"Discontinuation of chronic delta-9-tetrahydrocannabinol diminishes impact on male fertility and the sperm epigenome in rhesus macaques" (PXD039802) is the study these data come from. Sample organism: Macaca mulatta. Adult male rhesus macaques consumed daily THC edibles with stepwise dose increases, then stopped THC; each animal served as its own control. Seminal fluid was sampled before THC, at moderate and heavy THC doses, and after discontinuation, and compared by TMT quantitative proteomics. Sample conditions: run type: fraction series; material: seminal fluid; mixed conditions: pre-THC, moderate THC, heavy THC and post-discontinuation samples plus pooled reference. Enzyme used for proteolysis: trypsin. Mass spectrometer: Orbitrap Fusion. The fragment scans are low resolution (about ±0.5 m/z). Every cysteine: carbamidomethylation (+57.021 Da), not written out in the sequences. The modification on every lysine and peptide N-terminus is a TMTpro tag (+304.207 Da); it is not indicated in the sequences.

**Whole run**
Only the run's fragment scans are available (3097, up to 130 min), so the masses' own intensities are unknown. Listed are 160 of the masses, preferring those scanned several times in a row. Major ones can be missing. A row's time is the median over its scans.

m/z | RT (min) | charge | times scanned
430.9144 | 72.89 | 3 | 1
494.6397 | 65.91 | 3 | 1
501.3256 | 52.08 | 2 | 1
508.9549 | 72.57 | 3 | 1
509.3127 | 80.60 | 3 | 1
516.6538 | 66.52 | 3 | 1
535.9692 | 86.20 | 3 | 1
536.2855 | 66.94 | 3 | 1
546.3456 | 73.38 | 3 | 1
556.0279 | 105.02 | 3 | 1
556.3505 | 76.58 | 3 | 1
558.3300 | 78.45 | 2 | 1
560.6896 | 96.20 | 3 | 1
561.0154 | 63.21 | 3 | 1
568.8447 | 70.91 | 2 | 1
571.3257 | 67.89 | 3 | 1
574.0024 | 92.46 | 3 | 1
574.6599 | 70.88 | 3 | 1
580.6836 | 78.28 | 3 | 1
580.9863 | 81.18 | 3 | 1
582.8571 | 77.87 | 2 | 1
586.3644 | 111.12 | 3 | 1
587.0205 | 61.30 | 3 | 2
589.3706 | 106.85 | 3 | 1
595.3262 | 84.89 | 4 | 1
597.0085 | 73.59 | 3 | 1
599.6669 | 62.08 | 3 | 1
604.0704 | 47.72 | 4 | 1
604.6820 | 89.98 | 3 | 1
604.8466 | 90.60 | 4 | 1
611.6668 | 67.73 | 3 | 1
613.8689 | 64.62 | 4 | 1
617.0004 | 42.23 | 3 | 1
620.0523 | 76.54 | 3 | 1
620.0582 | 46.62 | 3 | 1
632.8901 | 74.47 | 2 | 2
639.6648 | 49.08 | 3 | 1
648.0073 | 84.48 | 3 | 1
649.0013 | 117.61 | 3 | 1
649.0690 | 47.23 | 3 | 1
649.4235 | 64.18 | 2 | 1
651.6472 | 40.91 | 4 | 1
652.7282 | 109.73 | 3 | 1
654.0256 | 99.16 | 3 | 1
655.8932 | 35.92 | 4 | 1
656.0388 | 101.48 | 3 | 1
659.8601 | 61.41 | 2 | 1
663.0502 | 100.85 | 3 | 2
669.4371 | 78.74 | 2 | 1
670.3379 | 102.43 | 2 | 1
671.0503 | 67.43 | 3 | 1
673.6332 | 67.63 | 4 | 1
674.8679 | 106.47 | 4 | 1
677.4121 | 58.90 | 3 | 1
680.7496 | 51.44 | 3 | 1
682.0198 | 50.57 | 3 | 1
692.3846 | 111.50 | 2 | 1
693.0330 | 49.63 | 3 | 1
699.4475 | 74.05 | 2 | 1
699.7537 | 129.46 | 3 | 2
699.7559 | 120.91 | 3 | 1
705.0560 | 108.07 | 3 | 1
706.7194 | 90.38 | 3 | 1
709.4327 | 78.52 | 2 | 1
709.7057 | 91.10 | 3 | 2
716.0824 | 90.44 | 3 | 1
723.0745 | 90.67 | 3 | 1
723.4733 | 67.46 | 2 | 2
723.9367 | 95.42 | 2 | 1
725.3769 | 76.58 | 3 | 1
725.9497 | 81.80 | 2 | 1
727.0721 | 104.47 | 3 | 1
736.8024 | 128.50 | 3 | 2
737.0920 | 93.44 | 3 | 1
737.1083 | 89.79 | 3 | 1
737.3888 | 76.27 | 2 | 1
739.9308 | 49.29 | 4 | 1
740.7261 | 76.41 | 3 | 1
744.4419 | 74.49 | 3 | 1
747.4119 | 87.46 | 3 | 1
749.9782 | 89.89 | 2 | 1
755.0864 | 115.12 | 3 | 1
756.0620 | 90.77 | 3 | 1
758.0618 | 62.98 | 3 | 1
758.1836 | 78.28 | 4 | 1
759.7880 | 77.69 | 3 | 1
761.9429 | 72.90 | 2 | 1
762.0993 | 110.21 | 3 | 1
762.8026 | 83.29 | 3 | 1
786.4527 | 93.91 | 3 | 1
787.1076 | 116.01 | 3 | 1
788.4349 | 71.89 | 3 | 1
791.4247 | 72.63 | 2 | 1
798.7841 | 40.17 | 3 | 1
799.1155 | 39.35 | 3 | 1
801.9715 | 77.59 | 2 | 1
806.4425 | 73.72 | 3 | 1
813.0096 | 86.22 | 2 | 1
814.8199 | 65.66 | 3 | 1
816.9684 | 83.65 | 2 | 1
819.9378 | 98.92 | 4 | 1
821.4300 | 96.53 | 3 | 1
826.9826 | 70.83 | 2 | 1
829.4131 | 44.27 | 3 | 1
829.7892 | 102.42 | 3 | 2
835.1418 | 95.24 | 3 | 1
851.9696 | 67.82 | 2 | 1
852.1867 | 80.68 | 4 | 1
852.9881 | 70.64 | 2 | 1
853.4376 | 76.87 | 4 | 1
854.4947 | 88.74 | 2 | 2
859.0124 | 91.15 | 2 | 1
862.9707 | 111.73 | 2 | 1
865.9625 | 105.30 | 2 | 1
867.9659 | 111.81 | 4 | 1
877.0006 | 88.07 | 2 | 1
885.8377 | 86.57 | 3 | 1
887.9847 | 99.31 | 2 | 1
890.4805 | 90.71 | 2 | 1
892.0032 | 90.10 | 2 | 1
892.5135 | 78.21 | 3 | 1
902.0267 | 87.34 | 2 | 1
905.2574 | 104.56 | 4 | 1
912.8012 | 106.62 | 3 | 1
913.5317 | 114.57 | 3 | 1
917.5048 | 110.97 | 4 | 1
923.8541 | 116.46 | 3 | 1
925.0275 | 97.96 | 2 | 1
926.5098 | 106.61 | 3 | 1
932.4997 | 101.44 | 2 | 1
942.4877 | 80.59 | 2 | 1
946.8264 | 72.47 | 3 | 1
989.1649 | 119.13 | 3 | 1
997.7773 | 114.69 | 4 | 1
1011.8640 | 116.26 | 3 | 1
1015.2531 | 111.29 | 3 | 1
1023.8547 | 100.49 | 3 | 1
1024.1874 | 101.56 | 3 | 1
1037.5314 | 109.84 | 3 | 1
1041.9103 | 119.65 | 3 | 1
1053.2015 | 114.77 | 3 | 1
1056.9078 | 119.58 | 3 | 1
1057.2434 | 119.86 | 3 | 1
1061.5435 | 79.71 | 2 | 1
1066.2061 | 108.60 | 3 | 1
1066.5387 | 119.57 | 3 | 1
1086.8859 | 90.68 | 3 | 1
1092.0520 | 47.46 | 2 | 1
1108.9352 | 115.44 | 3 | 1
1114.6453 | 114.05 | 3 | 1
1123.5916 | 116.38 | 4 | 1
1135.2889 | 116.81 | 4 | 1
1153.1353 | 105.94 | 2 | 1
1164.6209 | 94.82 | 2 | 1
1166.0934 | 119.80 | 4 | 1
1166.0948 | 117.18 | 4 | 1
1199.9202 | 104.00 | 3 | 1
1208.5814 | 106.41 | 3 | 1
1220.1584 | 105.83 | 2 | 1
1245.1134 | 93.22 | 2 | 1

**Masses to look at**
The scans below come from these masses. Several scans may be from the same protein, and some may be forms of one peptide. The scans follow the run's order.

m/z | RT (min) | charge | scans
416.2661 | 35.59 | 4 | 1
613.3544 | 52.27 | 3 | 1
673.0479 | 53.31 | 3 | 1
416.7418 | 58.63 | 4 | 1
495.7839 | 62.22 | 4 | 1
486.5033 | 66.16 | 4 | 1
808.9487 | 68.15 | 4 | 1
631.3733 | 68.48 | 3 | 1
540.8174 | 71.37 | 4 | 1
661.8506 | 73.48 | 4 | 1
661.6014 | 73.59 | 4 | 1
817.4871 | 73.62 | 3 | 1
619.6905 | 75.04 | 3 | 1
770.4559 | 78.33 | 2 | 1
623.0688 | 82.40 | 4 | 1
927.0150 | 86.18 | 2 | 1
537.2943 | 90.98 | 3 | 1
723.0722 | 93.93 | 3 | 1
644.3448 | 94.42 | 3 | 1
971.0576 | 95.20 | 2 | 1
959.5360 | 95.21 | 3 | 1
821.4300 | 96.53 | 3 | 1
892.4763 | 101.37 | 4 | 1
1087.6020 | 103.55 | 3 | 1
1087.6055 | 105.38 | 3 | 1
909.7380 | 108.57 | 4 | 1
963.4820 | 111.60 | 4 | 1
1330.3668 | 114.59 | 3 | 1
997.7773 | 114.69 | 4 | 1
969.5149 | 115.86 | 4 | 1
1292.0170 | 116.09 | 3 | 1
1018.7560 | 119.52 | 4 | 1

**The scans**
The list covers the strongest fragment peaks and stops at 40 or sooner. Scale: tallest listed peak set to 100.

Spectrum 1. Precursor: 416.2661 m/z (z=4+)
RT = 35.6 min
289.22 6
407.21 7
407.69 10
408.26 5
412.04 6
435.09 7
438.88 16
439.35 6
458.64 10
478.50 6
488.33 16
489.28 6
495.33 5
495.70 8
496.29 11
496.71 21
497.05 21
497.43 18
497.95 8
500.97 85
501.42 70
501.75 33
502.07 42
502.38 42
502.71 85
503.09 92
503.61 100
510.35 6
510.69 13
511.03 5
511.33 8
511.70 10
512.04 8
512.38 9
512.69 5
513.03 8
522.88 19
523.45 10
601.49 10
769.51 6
Interpretation: RKPALGAANR, probability 90%
Protein: Lactoperoxidase (LPO, F7BAC5)
Fragment annotation: y2+ = 289.22, y5+ = 488.33, y8+ = 769.51, b9+++ = 497.05, y9++ or y6+ = 601.49, y5+ 13C = 489.28

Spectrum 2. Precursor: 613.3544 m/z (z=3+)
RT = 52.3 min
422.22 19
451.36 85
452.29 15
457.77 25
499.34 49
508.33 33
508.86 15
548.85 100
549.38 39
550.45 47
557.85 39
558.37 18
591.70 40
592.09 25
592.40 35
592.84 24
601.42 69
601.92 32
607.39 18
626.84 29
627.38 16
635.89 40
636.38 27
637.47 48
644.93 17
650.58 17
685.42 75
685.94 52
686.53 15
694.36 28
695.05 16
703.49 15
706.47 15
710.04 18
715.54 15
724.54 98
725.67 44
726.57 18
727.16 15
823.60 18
Interpretation: WSHQATVSSVK, probability 99%
Protein: Glutathione peroxidase (GPX5, F6Q074)
Fragment annotation: y1+ = 451.36, y2+ = 550.45, y3+ = 637.47, y4+ = 724.54, y5+ = 823.60, b3+ = 715.54, b4++ = 422.22, b5++ = 457.77, b6++ = 508.33, b7++ = 557.85, b8++ = 601.42, b9++ = 644.93, b10++ = 694.36, y4-H2O+ = 706.47, precursor-H2O+++ = 607.39, y1+ 13C = 452.29, y4+ 13C = 725.67

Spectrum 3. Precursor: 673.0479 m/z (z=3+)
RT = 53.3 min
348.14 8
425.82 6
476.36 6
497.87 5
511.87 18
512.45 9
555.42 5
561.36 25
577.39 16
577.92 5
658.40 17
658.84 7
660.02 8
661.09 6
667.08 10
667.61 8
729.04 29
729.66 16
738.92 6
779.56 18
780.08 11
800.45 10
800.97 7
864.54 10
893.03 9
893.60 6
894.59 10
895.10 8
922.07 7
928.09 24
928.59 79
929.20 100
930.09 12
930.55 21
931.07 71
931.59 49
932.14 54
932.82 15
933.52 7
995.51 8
Interpretation: LKTAMSSETPTSR, probability 99%
Protein: Lactoperoxidase (LPO, F7BAC5)
Fragment annotation: y5+ = 561.36, y8+ = 864.54, y9+ = 995.51, y12++ = 800.45, b2++ = 425.82, b3++ = 476.36, b4++ = 511.87, b5++ = 577.39, b8++ = 729.04, b9++ = 779.56, b12++ = 922.07, precursor-H2O+++ = 667.08

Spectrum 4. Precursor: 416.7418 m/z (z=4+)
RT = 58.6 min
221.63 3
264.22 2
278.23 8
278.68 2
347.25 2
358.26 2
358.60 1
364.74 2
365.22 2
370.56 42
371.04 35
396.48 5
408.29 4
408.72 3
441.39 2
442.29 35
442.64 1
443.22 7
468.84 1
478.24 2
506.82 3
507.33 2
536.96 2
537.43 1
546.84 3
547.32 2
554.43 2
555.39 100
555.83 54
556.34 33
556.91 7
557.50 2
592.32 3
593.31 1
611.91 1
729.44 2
Interpretation: HIPGLIHNMTAR, probability 98%
Protein: Extracellular matrix protein 1 (ECM1, A0A5K1UPK1)
Fragment annotation: y5+ = 592.32, y9++ = 506.82, y10+++ = 370.56, y11+++ = 408.29, b1+ = 442.29, b1++ = 221.63, b2++ = 278.23, b7++ = 536.96, b2+ or y10++ = 555.39, y5+ 13C = 593.31

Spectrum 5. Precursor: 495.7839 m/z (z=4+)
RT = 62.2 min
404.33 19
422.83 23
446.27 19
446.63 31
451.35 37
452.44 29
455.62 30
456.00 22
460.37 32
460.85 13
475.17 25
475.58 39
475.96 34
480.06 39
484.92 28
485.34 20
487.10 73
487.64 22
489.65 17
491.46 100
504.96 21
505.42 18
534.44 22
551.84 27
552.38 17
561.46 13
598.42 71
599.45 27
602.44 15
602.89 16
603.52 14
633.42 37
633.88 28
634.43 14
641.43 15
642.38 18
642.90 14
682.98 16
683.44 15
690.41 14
Interpretation: VPTPHFHYVM[Oxidation]K, probability 95%
Protein: Ectonucleotide pyrophosphatase/phosphodiesterase family member 5 (ENPP5, G7MPH5)
Fragment annotation: y1+ = 451.35, y2+ = 598.42, y7++ = 641.43, y8+++ = 460.37, b1+ = 404.33, b3+ = 602.44, b8++ = 642.38, precursor-H2O++++ = 491.46, y2+ 13C = 599.45

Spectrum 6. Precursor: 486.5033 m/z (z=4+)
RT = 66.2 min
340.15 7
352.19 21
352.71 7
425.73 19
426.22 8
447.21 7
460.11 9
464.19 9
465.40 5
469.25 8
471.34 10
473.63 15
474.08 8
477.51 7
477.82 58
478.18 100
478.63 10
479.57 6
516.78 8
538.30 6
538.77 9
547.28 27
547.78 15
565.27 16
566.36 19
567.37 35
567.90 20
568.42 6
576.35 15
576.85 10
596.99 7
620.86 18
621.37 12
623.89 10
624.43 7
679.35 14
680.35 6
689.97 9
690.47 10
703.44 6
Interpretation: MEFMYSGVENK, probability 90%
Protein: Integrator complex subunit 4 (INTS4, F6R648)
Fragment annotation: y5++ = 425.73, y6++ = 469.25, b6-H2O++ = 538.30, y2+ or b2+ = 565.27, y9++ or b9++ = 689.97

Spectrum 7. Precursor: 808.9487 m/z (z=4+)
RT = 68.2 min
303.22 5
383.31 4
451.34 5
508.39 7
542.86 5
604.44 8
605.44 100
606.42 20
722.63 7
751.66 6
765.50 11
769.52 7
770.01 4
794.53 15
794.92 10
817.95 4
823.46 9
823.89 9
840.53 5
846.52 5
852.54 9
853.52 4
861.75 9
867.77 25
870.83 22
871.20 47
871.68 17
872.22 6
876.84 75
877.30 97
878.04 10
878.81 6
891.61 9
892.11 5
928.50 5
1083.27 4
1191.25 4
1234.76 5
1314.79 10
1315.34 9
Interpretation: HPLKPDIQPFPQSASESCPGK, probability 99%
Protein: Histidine-rich glycoprotein (HRG, F6ZZL9)
Fragment annotation: y1+ = 451.34, y2+ = 508.39, y3+ = 605.44, y3++ = 303.22, y4+ = 765.50, y4++ = 383.31, y5+ = 852.54, b4++ = 542.86, b8++ = 769.52, b10++ = 891.61, b14++ = 1083.27, b14+++ = 722.63, b15+++ = 751.66, b16++ = 1191.25, b16+++ = 794.53, b17++ = 1234.76, b17+++ = 823.46, b18++ = 1314.79, b18+++ = 877.30, b20+++ = 928.50, y3+ 13C = 606.42, y5+ 13C = 853.52

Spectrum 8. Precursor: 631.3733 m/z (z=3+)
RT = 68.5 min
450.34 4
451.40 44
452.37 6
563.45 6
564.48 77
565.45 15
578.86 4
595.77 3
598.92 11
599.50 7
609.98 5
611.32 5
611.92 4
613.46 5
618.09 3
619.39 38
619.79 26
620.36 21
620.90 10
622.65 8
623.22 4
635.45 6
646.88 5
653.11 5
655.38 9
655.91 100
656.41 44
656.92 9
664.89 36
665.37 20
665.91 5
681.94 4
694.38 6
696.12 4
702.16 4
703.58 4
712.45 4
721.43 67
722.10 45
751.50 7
Interpretation: not identified

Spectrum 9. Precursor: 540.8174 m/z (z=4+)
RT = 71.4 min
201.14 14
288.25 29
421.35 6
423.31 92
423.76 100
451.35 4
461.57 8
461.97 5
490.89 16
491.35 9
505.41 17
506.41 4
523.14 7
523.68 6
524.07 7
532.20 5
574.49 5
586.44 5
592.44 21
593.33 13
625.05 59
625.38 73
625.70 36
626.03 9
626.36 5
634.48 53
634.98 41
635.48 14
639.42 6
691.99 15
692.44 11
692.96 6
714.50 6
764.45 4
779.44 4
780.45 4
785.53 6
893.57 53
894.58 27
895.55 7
Interpretation: SISWDPVKVHDIR, probability 98%
Protein: Glutathione peroxidase (GPX5, F6Q074)
Fragment annotation: y2+ = 288.25, y5+ = 639.42, y8++ = 634.48, y8+++ = 423.76, y9++ = 691.99, b2+ = 505.41, b3+ = 592.44, b5+ = 893.57, b11+++ = 625.38, b3-H2O+ = 574.49, b2+ 13C = 506.41, b5+ 13C = 894.58

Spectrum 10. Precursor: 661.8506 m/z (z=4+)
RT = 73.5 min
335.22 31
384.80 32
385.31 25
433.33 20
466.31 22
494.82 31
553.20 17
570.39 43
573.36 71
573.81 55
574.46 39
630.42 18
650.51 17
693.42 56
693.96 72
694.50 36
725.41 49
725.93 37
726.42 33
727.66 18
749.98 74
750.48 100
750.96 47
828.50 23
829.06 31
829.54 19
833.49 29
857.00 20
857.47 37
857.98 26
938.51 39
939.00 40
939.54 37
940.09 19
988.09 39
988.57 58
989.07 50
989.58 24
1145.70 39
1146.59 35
Interpretation: QHVVYGPWNLPQSGYSHLTR via the M+1 peak, probability 80%
Protein: Extracellular matrix protein 1 (ECM1, A0A5K1UPK1), if the peptide is right
Fragment annotation: y7+ = 833.49, y10+ = 1145.70, y10++ = 573.36, y14++ = 828.50, y15++ = 857.00, y16++ = 938.51, y17++ = 988.09, b1+ = 433.33, b2+ = 570.39, b3++ = 335.22, b4++ = 384.80, b5++ = 466.31, b6++ = 494.82, b9++ = 693.42, b10++ = 749.98, y10+ 13C = 1146.59

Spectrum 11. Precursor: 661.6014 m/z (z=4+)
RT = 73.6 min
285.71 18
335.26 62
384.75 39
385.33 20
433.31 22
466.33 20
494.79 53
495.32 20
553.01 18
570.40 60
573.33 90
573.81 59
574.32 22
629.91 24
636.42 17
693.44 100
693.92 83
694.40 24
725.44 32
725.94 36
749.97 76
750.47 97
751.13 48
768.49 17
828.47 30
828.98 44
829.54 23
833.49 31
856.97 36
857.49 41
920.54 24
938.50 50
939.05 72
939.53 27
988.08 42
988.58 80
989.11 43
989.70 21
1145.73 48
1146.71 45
Interpretation: QHVVYGPWNLPQSGYSHLTR, probability 99%
Protein: Extracellular matrix protein 1 (ECM1, A0A5K1UPK1)
Fragment annotation: y7+ = 833.49, y8+ = 920.54, y10+ = 1145.73, y10++ = 573.33, y11++ = 629.91, y14++ = 828.47, y14+++ = 553.01, y15++ = 856.97, y16++ = 938.50, y17++ = 988.08, b1+ = 433.31, b2+ = 570.40, b2++ = 285.71, b3++ = 335.26, b4+ = 768.49, b4++ = 384.75, b5++ = 466.33, b6+ = 988.58, b6++ = 494.79, b8++ = 636.42, b9++ = 693.44, b10++ = 749.97

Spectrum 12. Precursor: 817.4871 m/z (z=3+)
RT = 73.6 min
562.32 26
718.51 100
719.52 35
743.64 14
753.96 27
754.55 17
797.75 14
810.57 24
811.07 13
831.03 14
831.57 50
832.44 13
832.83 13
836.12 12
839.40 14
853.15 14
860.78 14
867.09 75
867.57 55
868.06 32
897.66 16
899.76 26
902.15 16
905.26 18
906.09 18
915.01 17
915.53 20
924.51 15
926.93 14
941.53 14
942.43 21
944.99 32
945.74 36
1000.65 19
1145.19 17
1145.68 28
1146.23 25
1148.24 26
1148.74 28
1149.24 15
Interpretation: QEPGDNKEILPGLK, probability 99%
Protein: Glutathione peroxidase (GPX5, F6Q074)
Fragment annotation: y4+ = 718.51, y5+ = 831.57, y12++ = 944.99, b2+ = 562.32, b10++ = 867.09, b11++ = 915.53, b8++ or y8++ = 753.96, y9++ or b9++ = 810.57, b13++ or y13-H2O++ = 1000.65, y4+ 13C = 719.52, y5+ 13C = 832.44

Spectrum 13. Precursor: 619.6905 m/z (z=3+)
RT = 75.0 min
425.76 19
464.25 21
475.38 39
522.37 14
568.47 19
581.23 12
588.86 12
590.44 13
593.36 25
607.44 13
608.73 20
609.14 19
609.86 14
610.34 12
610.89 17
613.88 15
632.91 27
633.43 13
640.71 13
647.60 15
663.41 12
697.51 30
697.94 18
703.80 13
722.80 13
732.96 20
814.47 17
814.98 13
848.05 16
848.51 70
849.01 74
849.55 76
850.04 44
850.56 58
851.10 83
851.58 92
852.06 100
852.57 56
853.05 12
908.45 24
Interpretation: KLVWEEAMSR, probability 99%
Protein: Extracellular matrix protein 1 (ECM1, A0A5K1UPK1)
Fragment annotation: y4+ = 464.25, y5+ = 593.36, y7+ = 908.45, b3++ = 475.38, b4++ = 568.47, b5++ = 632.91, b6++ = 697.51, b7++ = 732.96, precursor-H2O+++ = 613.88

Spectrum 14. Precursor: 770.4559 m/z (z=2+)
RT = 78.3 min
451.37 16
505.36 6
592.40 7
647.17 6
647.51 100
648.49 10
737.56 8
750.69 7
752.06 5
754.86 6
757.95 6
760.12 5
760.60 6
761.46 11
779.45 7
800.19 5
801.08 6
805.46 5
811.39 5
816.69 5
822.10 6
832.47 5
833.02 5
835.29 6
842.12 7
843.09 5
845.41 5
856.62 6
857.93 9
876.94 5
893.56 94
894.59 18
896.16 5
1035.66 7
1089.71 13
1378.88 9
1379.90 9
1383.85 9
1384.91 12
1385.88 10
Relative to scan 9, this peptide measures about 620.34 Da lighter. Shared peaks include scan 9's b2+, b3+ and b5+.
Interpretation: SISWDPVK, probability 90%
Protein: Glutathione peroxidase (GPX5, F6Q074)
Fragment annotation: y1+ = 451.37, y3+ = 647.51, y6+ = 1035.66, b2+ = 505.36, b3+ = 592.40, b5+ = 893.56, b7+ = 1089.71, b4-H2O+ = 760.60, precursor-H2O++ = 761.46, y3+ 13C = 648.49, b5+ 13C = 894.59

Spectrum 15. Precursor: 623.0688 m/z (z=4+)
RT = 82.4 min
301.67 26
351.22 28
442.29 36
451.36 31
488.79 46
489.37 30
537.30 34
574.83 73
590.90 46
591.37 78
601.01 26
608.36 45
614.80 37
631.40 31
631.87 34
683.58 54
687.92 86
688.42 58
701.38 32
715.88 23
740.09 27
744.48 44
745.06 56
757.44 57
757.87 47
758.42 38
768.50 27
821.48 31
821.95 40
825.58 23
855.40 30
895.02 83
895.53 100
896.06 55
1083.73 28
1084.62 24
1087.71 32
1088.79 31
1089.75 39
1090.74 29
Interpretation: HCVFQGDLLLFSCAGAHPR, probability 99%
Protein: alpha-1,6-mannosyl-glycoprotein 6-beta-N-acetylglucosaminyltransferase (MGAT5, G7NB12)
Fragment annotation: y5+ = 537.30, y6+ = 608.36, y7+ = 768.50, y8+ = 855.40, y11++ = 614.80, y14++ = 757.44, y15++ = 821.48, y16++ = 895.02, y18+++ = 683.58, b1+ = 442.29, b2++ = 301.67, b3+ = 701.38, b3++ = 351.22, b5++ = 488.79, b7++ = 574.83, b8++ = 631.40, b9++ = 687.92, b10++ = 744.48, b17+++ = 740.09

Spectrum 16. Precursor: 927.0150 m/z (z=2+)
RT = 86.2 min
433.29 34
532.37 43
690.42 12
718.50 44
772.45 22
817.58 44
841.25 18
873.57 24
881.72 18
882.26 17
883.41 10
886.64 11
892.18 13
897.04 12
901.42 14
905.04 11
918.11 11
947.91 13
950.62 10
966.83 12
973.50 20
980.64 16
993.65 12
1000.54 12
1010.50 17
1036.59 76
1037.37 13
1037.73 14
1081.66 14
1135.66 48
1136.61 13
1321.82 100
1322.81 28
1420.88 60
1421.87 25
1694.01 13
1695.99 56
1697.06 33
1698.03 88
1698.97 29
Interpretation: QVWVYTGSSVLGPR, probability 90%
Protein: Matrix metalloproteinase-9 (MMP9, F6W5A7)
Fragment annotation: y8+ = 772.45, y9+ = 873.57, y10+ = 1036.59, y11+ = 1135.66, y12+ = 1321.82, y13+ = 1420.88, b1+ = 433.29, b2+ = 532.37, b3+ = 718.50, b4+ = 817.58, b5+ = 980.64, b6+ = 1081.66, a3+ = 690.42, precursor-H2O++ = 918.11, y11+ 13C = 1136.61, y12+ 13C = 1322.81, y13+ 13C = 1421.87

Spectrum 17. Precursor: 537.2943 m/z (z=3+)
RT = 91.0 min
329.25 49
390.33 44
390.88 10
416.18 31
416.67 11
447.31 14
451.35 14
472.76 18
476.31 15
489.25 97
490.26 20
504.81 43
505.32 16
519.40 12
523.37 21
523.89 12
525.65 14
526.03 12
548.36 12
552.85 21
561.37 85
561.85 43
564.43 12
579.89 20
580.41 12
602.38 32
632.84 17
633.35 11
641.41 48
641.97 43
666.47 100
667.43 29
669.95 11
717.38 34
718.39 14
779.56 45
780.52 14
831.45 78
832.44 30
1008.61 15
Interpretation: LTFINDLCGPR, probability 99%
Protein: Extracellular matrix protein 1 (ECM1, A0A5K1UPK1)
Fragment annotation: y3+ = 329.25, y4+ = 489.25, y5+ = 602.38, y6+ = 717.38, y7+ = 831.45, y7++ = 416.18, y8++ = 472.76, b2+ = 519.40, b3+ = 666.47, b4+ = 779.56, b5++ = 447.31, b6+ = 1008.61, b6++ = 504.81, b7++ = 561.37, b8++ = 641.41, b9++ = 669.95, a1+ = 390.33, y4+ 13C = 490.26, b3+ 13C = 667.43, b4+ 13C = 780.52, y7+ 13C = 832.44

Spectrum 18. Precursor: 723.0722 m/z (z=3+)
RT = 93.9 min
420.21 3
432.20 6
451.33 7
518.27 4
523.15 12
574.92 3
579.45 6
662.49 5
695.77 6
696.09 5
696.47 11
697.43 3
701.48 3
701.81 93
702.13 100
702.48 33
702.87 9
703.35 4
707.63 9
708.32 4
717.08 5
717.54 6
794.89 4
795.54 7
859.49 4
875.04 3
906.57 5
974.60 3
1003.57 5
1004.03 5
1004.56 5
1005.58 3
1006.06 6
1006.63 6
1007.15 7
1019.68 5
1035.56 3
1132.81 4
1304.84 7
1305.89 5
Interpretation: DYLPILLGDHM[Oxidation]QK, probability 90%
Protein: Lactoperoxidase (LPO, F7BAC5)
Fragment annotation: y1+ = 451.33, y2+ = 579.45, y6+ = 1035.56, y6++ = 518.27, y7++ = 574.92, b1+ = 420.21, b3+ = 696.47, b5+ = 906.57, b6+ = 1019.68, b7+ = 1132.81, b9+ = 1304.84, b11++ = 794.89, y11-H2O+++ = 523.15, b3+ 13C = 697.43, b9+ 13C = 1305.89

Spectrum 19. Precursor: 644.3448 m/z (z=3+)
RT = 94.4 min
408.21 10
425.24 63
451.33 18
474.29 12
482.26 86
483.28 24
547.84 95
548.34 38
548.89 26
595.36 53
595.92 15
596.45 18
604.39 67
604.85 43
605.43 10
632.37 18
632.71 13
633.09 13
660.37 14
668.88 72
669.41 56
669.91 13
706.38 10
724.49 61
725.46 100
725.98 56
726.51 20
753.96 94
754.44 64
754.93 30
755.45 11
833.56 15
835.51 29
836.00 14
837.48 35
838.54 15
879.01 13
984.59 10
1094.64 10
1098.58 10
Interpretation: QGETLNFLEIGYSR, probability 99%
Protein: Extracellular matrix protein 1 (ECM1, A0A5K1UPK1)
Fragment annotation: y3+ = 425.24, y4+ = 482.26, y5+ = 595.36, y6+ = 724.49, y7+ = 837.48, y8+ = 984.59, y9+ = 1098.58, b5+ = 833.56, b6++ = 474.29, b7+ = 1094.64, b7++ = 547.84, b8++ = 604.39, b9++ = 668.88, b10++ = 725.46, b11++ = 753.96, b12++ = 835.51, b13++ = 879.01, y3-NH3+ = 408.21, y6-H2O+ = 706.38, y4+ 13C = 483.28, y7+ 13C = 838.54

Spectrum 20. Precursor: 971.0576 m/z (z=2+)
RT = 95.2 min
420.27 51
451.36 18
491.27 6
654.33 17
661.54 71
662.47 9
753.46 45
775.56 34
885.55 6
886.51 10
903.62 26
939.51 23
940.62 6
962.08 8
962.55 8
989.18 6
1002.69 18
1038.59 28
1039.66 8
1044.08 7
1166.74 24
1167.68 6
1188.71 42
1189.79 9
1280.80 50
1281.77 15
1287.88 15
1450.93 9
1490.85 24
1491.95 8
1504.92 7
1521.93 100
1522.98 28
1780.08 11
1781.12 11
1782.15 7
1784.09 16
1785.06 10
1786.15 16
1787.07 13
Interpretation: unidentified

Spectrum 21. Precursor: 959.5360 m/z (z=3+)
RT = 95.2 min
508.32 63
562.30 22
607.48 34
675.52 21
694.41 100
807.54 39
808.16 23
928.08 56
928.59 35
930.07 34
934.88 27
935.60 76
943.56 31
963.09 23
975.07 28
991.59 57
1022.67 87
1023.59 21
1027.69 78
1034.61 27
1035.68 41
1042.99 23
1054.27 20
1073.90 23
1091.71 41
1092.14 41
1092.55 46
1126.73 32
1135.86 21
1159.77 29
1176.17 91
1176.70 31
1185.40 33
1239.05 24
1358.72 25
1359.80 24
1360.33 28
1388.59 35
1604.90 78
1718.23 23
Interpretation: GLSLGGSDGGASILDLHSGALSVGK, probability 99%
Protein: Fe2OG dioxygenase domain-containing protein (EGK_09130, G7NHI1)
Fragment annotation: y2+ = 508.32, y3+ = 607.48, y4+ = 694.41, y5+ = 807.54, y7+ = 935.60, y8+ = 1022.67, y9+ = 1159.77, y17++ = 943.56, b3+ = 562.30, b4+ = 675.52, b8+ = 991.59, b11+ = 1176.70, b15+ = 1604.90, b17++ = 928.08, b20++ = 1035.68, b21++ = 1092.14, b22++ = 1135.86, b23++ = 1185.40, b13-H2O+ = 1358.72, b22-H2O++ = 1126.73, b23-H2O++ = 1176.17, y17-H2O++ or y17-NH3++ = 934.88, y8+ 13C = 1023.59, b13-H2O+ 13C = 1359.80

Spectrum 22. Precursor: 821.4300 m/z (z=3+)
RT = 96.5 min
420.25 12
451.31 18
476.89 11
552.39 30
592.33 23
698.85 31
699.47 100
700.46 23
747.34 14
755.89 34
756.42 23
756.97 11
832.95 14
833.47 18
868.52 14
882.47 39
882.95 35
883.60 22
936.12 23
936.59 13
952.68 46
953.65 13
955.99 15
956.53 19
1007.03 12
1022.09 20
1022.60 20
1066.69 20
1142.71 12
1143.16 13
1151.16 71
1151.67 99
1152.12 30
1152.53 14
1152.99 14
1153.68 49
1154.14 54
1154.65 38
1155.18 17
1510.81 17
Interpretation: DGDRFWWENPGVFTK, probability 99%
Protein: Lactoperoxidase (LPO, F7BAC5)
Fragment annotation: y1+ = 451.31, y2+ = 552.39, y3+ = 699.47, y6+ = 952.68, y6++ = 476.89, y7+ = 1066.69, y12++ = 936.12, y14++ = 1022.09, b1+ = 420.25, b3+ = 592.33, b8++ = 698.85, b9+ = 1510.81, b9++ = 755.89, b11++ = 832.95, b12++ = 882.47, b13++ = 955.99, b9-NH3++ or b9-H2O++ = 747.34, y3+ 13C = 700.46, y6+ 13C = 953.65

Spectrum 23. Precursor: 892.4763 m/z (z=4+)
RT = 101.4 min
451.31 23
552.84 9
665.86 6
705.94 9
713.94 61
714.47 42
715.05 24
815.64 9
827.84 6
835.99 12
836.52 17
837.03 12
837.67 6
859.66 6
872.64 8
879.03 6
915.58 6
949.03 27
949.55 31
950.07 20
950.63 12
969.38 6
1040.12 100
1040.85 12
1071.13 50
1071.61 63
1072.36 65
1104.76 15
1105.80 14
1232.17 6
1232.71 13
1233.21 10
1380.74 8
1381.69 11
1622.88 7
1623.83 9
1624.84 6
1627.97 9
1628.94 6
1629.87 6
Interpretation: ACPSHQPDISSGLELPFPPGAPTLDNIK, probability 90%
Protein: Extracellular matrix protein 1 (ECM1, A0A5K1UPK1)
Fragment annotation: y1+ = 451.31, y7+ = 1104.76, y7++ = 552.84, y9+ = 1232.71, y10++ = 665.86, y11++ = 713.94, y13++ = 835.99, b13++ = 827.84, b15++ = 949.03, b17++ = 1071.13, b21++ = 1232.17, b10-NH3+ = 1380.74

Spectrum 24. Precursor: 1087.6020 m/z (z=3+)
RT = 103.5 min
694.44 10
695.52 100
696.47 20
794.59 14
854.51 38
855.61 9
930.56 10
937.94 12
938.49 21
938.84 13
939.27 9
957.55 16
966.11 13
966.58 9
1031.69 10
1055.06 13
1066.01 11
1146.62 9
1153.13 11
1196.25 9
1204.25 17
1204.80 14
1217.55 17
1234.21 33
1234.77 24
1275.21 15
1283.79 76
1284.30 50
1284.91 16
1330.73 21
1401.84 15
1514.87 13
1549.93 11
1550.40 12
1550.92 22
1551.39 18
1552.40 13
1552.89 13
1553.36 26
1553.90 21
Interpretation: GTIYDYEAIALNKNEYVPFK, probability 90%
Protein: Glutathione peroxidase (GPX5, F6Q074)
Fragment annotation: y3+ = 695.52, y4+ = 794.59, y5+ = 957.55, y10++ = 930.56, y11++ = 966.11, y15++ = 1204.25, b5+ = 854.51, b7+ = 1146.62, b8+ = 1217.55, b9+ = 1330.73, b10+ = 1401.84, b11+ = 1514.87, b16++ = 1234.21, b17++ = 1283.79, y3+ 13C = 696.47, b5+ 13C = 855.61

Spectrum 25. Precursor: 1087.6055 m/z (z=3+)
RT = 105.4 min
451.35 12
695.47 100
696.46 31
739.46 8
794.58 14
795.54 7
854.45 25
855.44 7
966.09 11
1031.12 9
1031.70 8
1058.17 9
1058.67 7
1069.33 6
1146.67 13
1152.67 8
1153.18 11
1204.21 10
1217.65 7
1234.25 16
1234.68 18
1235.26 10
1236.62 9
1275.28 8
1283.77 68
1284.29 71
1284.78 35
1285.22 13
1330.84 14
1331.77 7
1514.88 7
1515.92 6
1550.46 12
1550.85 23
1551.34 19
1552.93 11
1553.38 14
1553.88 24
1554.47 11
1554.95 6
Same precursor as scan 24, but 2 min later. The peaks in common include that scan's b9+, b11+, b16++, b17++, y3+, y4+, y11++ and y15++.
Interpretation: GTIYDYEAIALNKNEYVPFK, probability 99%
Protein: Glutathione peroxidase (GPX5, F6Q074)
Fragment annotation: y1+ = 451.35, y3+ = 695.47, y4+ = 794.58, y11++ = 966.09, y13++ = 1058.17, y15++ = 1204.21, b4+ = 739.46, b5+ = 854.45, b7+ = 1146.67, b8+ = 1217.65, b9+ = 1330.84, b11+ = 1514.88, b13++ = 1031.12, b15++ = 1152.67, b16++ = 1234.25, b17++ = 1283.77, y3+ 13C = 696.46, y4+ 13C = 795.54, b5+ 13C = 855.44, b9+ 13C = 1331.77, b11+ 13C = 1515.92

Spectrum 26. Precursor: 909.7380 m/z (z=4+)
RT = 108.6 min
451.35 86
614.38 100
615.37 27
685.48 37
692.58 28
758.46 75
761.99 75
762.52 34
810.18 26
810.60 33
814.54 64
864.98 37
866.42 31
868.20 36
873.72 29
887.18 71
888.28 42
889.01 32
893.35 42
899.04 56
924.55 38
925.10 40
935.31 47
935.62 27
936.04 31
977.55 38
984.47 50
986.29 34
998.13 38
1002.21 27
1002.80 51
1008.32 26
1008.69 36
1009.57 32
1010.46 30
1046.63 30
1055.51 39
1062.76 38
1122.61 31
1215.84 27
Interpretation: KDITAALSNPEVFN[Deamidated]YGVETYEAYK, probability 65% or KDITAALSNPEVFNYGVETYEAYK via the M+1 peak, probability 10% or KDITAALSN[Deamidated]PEVFNYGVETYEAYK, probability 10%
Protein: Ribosyldihydronicotinamide dehydrogenase [quinone] (NQO2, H9EXS0)
Fragment annotation for the leading candidate: y1+ = 451.35, y2+ = 614.38, y3+ = 685.48, y4+ = 814.54, y5+ = 977.55, b9++ = 761.99, b10++ = 810.60, b12++ = 924.55, b13++ = 998.13, b14++ = 1055.51, y13-H2O++ = 935.62, b14-H2O++ = 1046.63, y2+ 13C = 615.37

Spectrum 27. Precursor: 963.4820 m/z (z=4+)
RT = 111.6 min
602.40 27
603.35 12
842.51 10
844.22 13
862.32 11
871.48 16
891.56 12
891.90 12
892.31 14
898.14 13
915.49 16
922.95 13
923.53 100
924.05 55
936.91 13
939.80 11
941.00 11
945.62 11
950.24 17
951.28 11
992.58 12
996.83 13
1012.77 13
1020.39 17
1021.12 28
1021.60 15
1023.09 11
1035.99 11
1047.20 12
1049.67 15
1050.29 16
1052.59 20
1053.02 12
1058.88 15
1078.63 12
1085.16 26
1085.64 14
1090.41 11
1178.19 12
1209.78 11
Interpretation: IQVFDKDTGEWLGAWNNCFTEEGPSSVR, probability 90%
Protein: NHL repeat-containing protein 3 (NHLRC3, A0A5F8AJ24)
Fragment annotation: y6+ = 602.40, b10++ = 871.48, b12++ = 1021.12, b13++ = 1049.67, b14++ = 1085.16, b15++ = 1178.19, y6+ 13C = 603.35

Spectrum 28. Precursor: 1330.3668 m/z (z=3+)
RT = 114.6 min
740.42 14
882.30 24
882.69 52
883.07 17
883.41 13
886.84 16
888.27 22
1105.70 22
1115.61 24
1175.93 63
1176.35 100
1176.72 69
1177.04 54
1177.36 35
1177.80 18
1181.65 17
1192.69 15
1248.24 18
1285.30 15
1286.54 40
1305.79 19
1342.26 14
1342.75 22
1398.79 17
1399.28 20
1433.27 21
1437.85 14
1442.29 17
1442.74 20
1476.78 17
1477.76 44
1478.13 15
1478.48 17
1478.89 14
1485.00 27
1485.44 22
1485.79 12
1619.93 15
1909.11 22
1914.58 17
Interpretation: ANSYPYDFVDCSAIDKLDLSPWASVKN via the M+1 peak, probability 90%
Protein: Lactoperoxidase (LPO, F7BAC5)
Fragment annotation: y7+ = 1105.70, y8+ = 1192.69, y9+ = 1305.79, y16++ = 1176.35, b4+ = 740.42, b7+ = 1115.61, b10+ = 1476.78, b18++ = 1342.26, b19++ = 1398.79, b20++ = 1442.29, b20-H2O++ = 1433.27

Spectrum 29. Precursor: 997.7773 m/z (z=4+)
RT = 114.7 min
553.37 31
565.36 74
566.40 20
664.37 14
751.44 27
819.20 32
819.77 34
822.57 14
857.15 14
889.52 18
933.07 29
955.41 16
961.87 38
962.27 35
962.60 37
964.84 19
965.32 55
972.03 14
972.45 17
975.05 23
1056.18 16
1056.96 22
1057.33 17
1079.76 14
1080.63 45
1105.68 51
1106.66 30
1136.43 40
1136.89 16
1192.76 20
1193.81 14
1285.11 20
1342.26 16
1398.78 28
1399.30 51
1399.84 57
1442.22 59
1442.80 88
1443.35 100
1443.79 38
Interpretation: ANSYPYDFVDCSAIDKLDLSPWASVKN, probability 90%
Protein: Lactoperoxidase (LPO, F7BAC5)
Fragment annotation: y2+ = 565.36, y3+ = 664.37, y4+ = 751.44, y5+ = 822.57, y7+ = 1105.68, y7++ = 553.37, y8+ = 1192.76, b17++ = 1285.11, b18++ = 1342.26, b19++ = 1398.78, b20++ = 1442.22, a6+ = 972.45, y2+ 13C = 566.40, y7+ 13C = 1106.66, y8+ 13C = 1193.81

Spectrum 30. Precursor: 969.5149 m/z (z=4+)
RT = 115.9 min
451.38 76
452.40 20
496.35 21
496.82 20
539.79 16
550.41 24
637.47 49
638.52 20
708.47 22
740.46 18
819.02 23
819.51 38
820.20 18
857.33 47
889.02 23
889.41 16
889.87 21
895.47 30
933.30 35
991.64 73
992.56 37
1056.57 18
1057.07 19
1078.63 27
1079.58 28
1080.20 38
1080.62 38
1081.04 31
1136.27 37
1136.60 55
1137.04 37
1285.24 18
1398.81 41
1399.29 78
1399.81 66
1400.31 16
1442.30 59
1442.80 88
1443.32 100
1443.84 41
Interpretation: ANSYPYDFVDCSAIDKLDLSPWASVK via the M+1 peak, probability 85%
Protein: Lactoperoxidase (LPO, F7BAC5)
Fragment annotation: y1+ = 451.38, y2+ = 550.41, y3+ = 637.47, y4+ = 708.47, y6+ = 991.64, y6++ = 496.35, y7+ = 1078.63, y7++ = 539.79, b4+ = 740.46, b11++ = 819.02, b19++ = 1398.81, b20++ = 1442.30, b5-H2O+ = 819.51, b13-H2O++ = 889.02, y1+ 13C = 452.40, y3+ 13C = 638.52, y6+ 13C = 992.56

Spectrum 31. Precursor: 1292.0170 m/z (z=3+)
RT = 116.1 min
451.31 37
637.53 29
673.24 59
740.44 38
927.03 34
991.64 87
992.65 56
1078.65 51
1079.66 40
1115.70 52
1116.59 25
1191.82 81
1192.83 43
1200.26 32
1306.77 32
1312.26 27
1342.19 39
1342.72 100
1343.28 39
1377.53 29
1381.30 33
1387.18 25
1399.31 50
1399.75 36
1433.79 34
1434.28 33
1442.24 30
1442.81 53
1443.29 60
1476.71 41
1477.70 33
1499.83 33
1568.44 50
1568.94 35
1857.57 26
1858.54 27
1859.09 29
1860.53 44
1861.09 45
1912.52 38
Against scan 29, this peptide measures about 114.05 Da lighter. The peaks in common include scan 29's b18++ and b20++. Moved by the same mass: that scan's y2+ to 451.31 (y1+ here), y4+ to 637.53 (y3+ here), y7+ to 991.64 (y6+ here), y8+ to 1078.65 (y7+ here).
Interpretation: ANSYPYDFVDCSAIDKLDLSPWASVK, probability 90%
Protein: Lactoperoxidase (LPO, F7BAC5)
Fragment annotation: y1+ = 451.31, y3+ = 637.53, y6+ = 991.64, y7+ = 1078.65, y8+ = 1191.82, y9+ = 1306.77, b4+ = 740.44, b7+ = 1115.70, b10+ = 1476.71, b18++ = 1342.19, b20++ = 1442.24, y6+ 13C = 992.65, y7+ 13C = 1079.66, b7+ 13C = 1116.59, y8+ 13C = 1192.83, b10+ 13C = 1477.70

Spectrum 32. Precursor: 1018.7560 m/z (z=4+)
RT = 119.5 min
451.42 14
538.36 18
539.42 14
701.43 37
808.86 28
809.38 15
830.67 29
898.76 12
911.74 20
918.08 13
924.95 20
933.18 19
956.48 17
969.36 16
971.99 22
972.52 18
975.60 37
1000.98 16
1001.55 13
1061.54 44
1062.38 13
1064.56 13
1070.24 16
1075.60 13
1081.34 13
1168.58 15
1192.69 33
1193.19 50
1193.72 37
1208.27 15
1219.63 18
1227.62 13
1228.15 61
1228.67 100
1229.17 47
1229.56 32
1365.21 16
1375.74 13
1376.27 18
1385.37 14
Interpretation: SLFFMQWGQIVDHDLDFAPDTELGSSEYSK via the M+1 peak, probability 75% or SLFFMQWGQ[Deamidated]IVDHDLDFAPDTELGSSEYSK, probability 10%
Protein: Lactoperoxidase (LPO, F7BAC5), if the peptide is right
Fragment annotation for the leading candidate: y1+ = 451.42, y2+ = 538.36, y3+ = 701.43, y4+ = 830.67, y7+ = 1061.54, y12++ = 808.86, y15++ = 975.60, b17++ = 1192.69, b18++ = 1228.15, b21-H2O++ = 1375.74, b7-NH3+ or y29+++ = 1227.62, y7+ 13C = 1062.38

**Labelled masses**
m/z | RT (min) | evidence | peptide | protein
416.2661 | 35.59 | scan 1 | RKPALGAANR | LPO
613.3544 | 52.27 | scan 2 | WSHQATVSSVK | GPX5
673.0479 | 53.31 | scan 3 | LKTAMSSETPTSR | LPO
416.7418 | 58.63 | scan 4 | HIPGLIHNMTAR | ECM1
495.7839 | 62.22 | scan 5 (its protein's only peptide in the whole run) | VPTPHFHYVM[Oxidation]K | ENPP5 (rests on one peptide)
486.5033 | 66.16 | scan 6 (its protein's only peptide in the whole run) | MEFMYSGVENK | INTS4 (rests on one peptide)
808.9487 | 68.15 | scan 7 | HPLKPDIQPFPQSASESCPGK | HRG
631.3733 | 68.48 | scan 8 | no label | -
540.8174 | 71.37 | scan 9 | SISWDPVKVHDIR | GPX5
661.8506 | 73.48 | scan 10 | QHVVYGPWNLPQSGYSHLTR via the M+1 peak (uncertain) | ECM1, if the peptide is right
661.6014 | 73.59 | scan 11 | QHVVYGPWNLPQSGYSHLTR | ECM1
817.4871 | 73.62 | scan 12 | QEPGDNKEILPGLK | GPX5
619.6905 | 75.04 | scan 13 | KLVWEEAMSR | ECM1
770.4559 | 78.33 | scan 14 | SISWDPVK | GPX5
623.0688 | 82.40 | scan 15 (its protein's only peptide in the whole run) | HCVFQGDLLLFSCAGAHPR | MGAT5 (rests on one peptide)
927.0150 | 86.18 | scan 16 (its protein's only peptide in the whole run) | QVWVYTGSSVLGPR | MMP9 (rests on one peptide)
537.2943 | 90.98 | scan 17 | LTFINDLCGPR | ECM1
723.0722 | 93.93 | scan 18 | DYLPILLGDHM[Oxidation]QK | LPO
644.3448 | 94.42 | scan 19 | QGETLNFLEIGYSR | ECM1
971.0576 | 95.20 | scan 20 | no label | -
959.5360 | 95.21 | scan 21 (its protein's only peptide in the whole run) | GLSLGGSDGGASILDLHSGALSVGK | Fe2OG dioxygenase domain-containing protein (G7NHI1) (rests on one peptide)
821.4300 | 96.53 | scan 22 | DGDRFWWENPGVFTK | LPO
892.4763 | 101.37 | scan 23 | ACPSHQPDISSGLELPFPPGAPTLDNIK | ECM1
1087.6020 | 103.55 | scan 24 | GTIYDYEAIALNKNEYVPFK | GPX5
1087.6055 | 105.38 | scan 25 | GTIYDYEAIALNKNEYVPFK | GPX5
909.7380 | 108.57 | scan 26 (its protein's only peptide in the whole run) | KDITAALSNPEVFN[Deamidated]YGVETYEAYK (modification uncertain) | NQO2 (rests on one peptide)
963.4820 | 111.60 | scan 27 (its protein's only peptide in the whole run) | IQVFDKDTGEWLGAWNNCFTEEGPSSVR | NHLRC3 (rests on one peptide)
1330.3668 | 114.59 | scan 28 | ANSYPYDFVDCSAIDKLDLSPWASVKN via the M+1 peak | LPO
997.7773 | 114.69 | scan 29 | ANSYPYDFVDCSAIDKLDLSPWASVKN | LPO
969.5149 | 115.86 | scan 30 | ANSYPYDFVDCSAIDKLDLSPWASVK via the M+1 peak | LPO
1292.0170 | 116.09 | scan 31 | ANSYPYDFVDCSAIDKLDLSPWASVK | LPO
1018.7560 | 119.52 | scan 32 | SLFFMQWGQIVDHDLDFAPDTELGSSEYSK via the M+1 peak (uncertain) | LPO, if the peptide is right

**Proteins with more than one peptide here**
- Scans 1, 3, 18, 22, 28, 29, 30 and 31: 6 peptides of Lactoperoxidase (LPO, F7BAC5). These scans cover residues 56-68, 149-158, 428-440, 641-655 and 686-712 of its 712 residues. Scan 32 may belong here too.
- Scans 2, 9, 12, 14, 24 and 25: 5 peptides of Glutathione peroxidase (GPX5, F6Q074). These scans cover residues 38-57, 107-120, 168-180 and 198-208 of its 221 residues.
- Scans 4, 11, 13, 17, 19 and 23: 6 peptides of Extracellular matrix protein 1 (ECM1, A0A5K1UPK1). These scans cover residues 213-246, 261-270, 310-337, 464-475 and 493-503 of its 567 residues. Scan 10 may belong here too.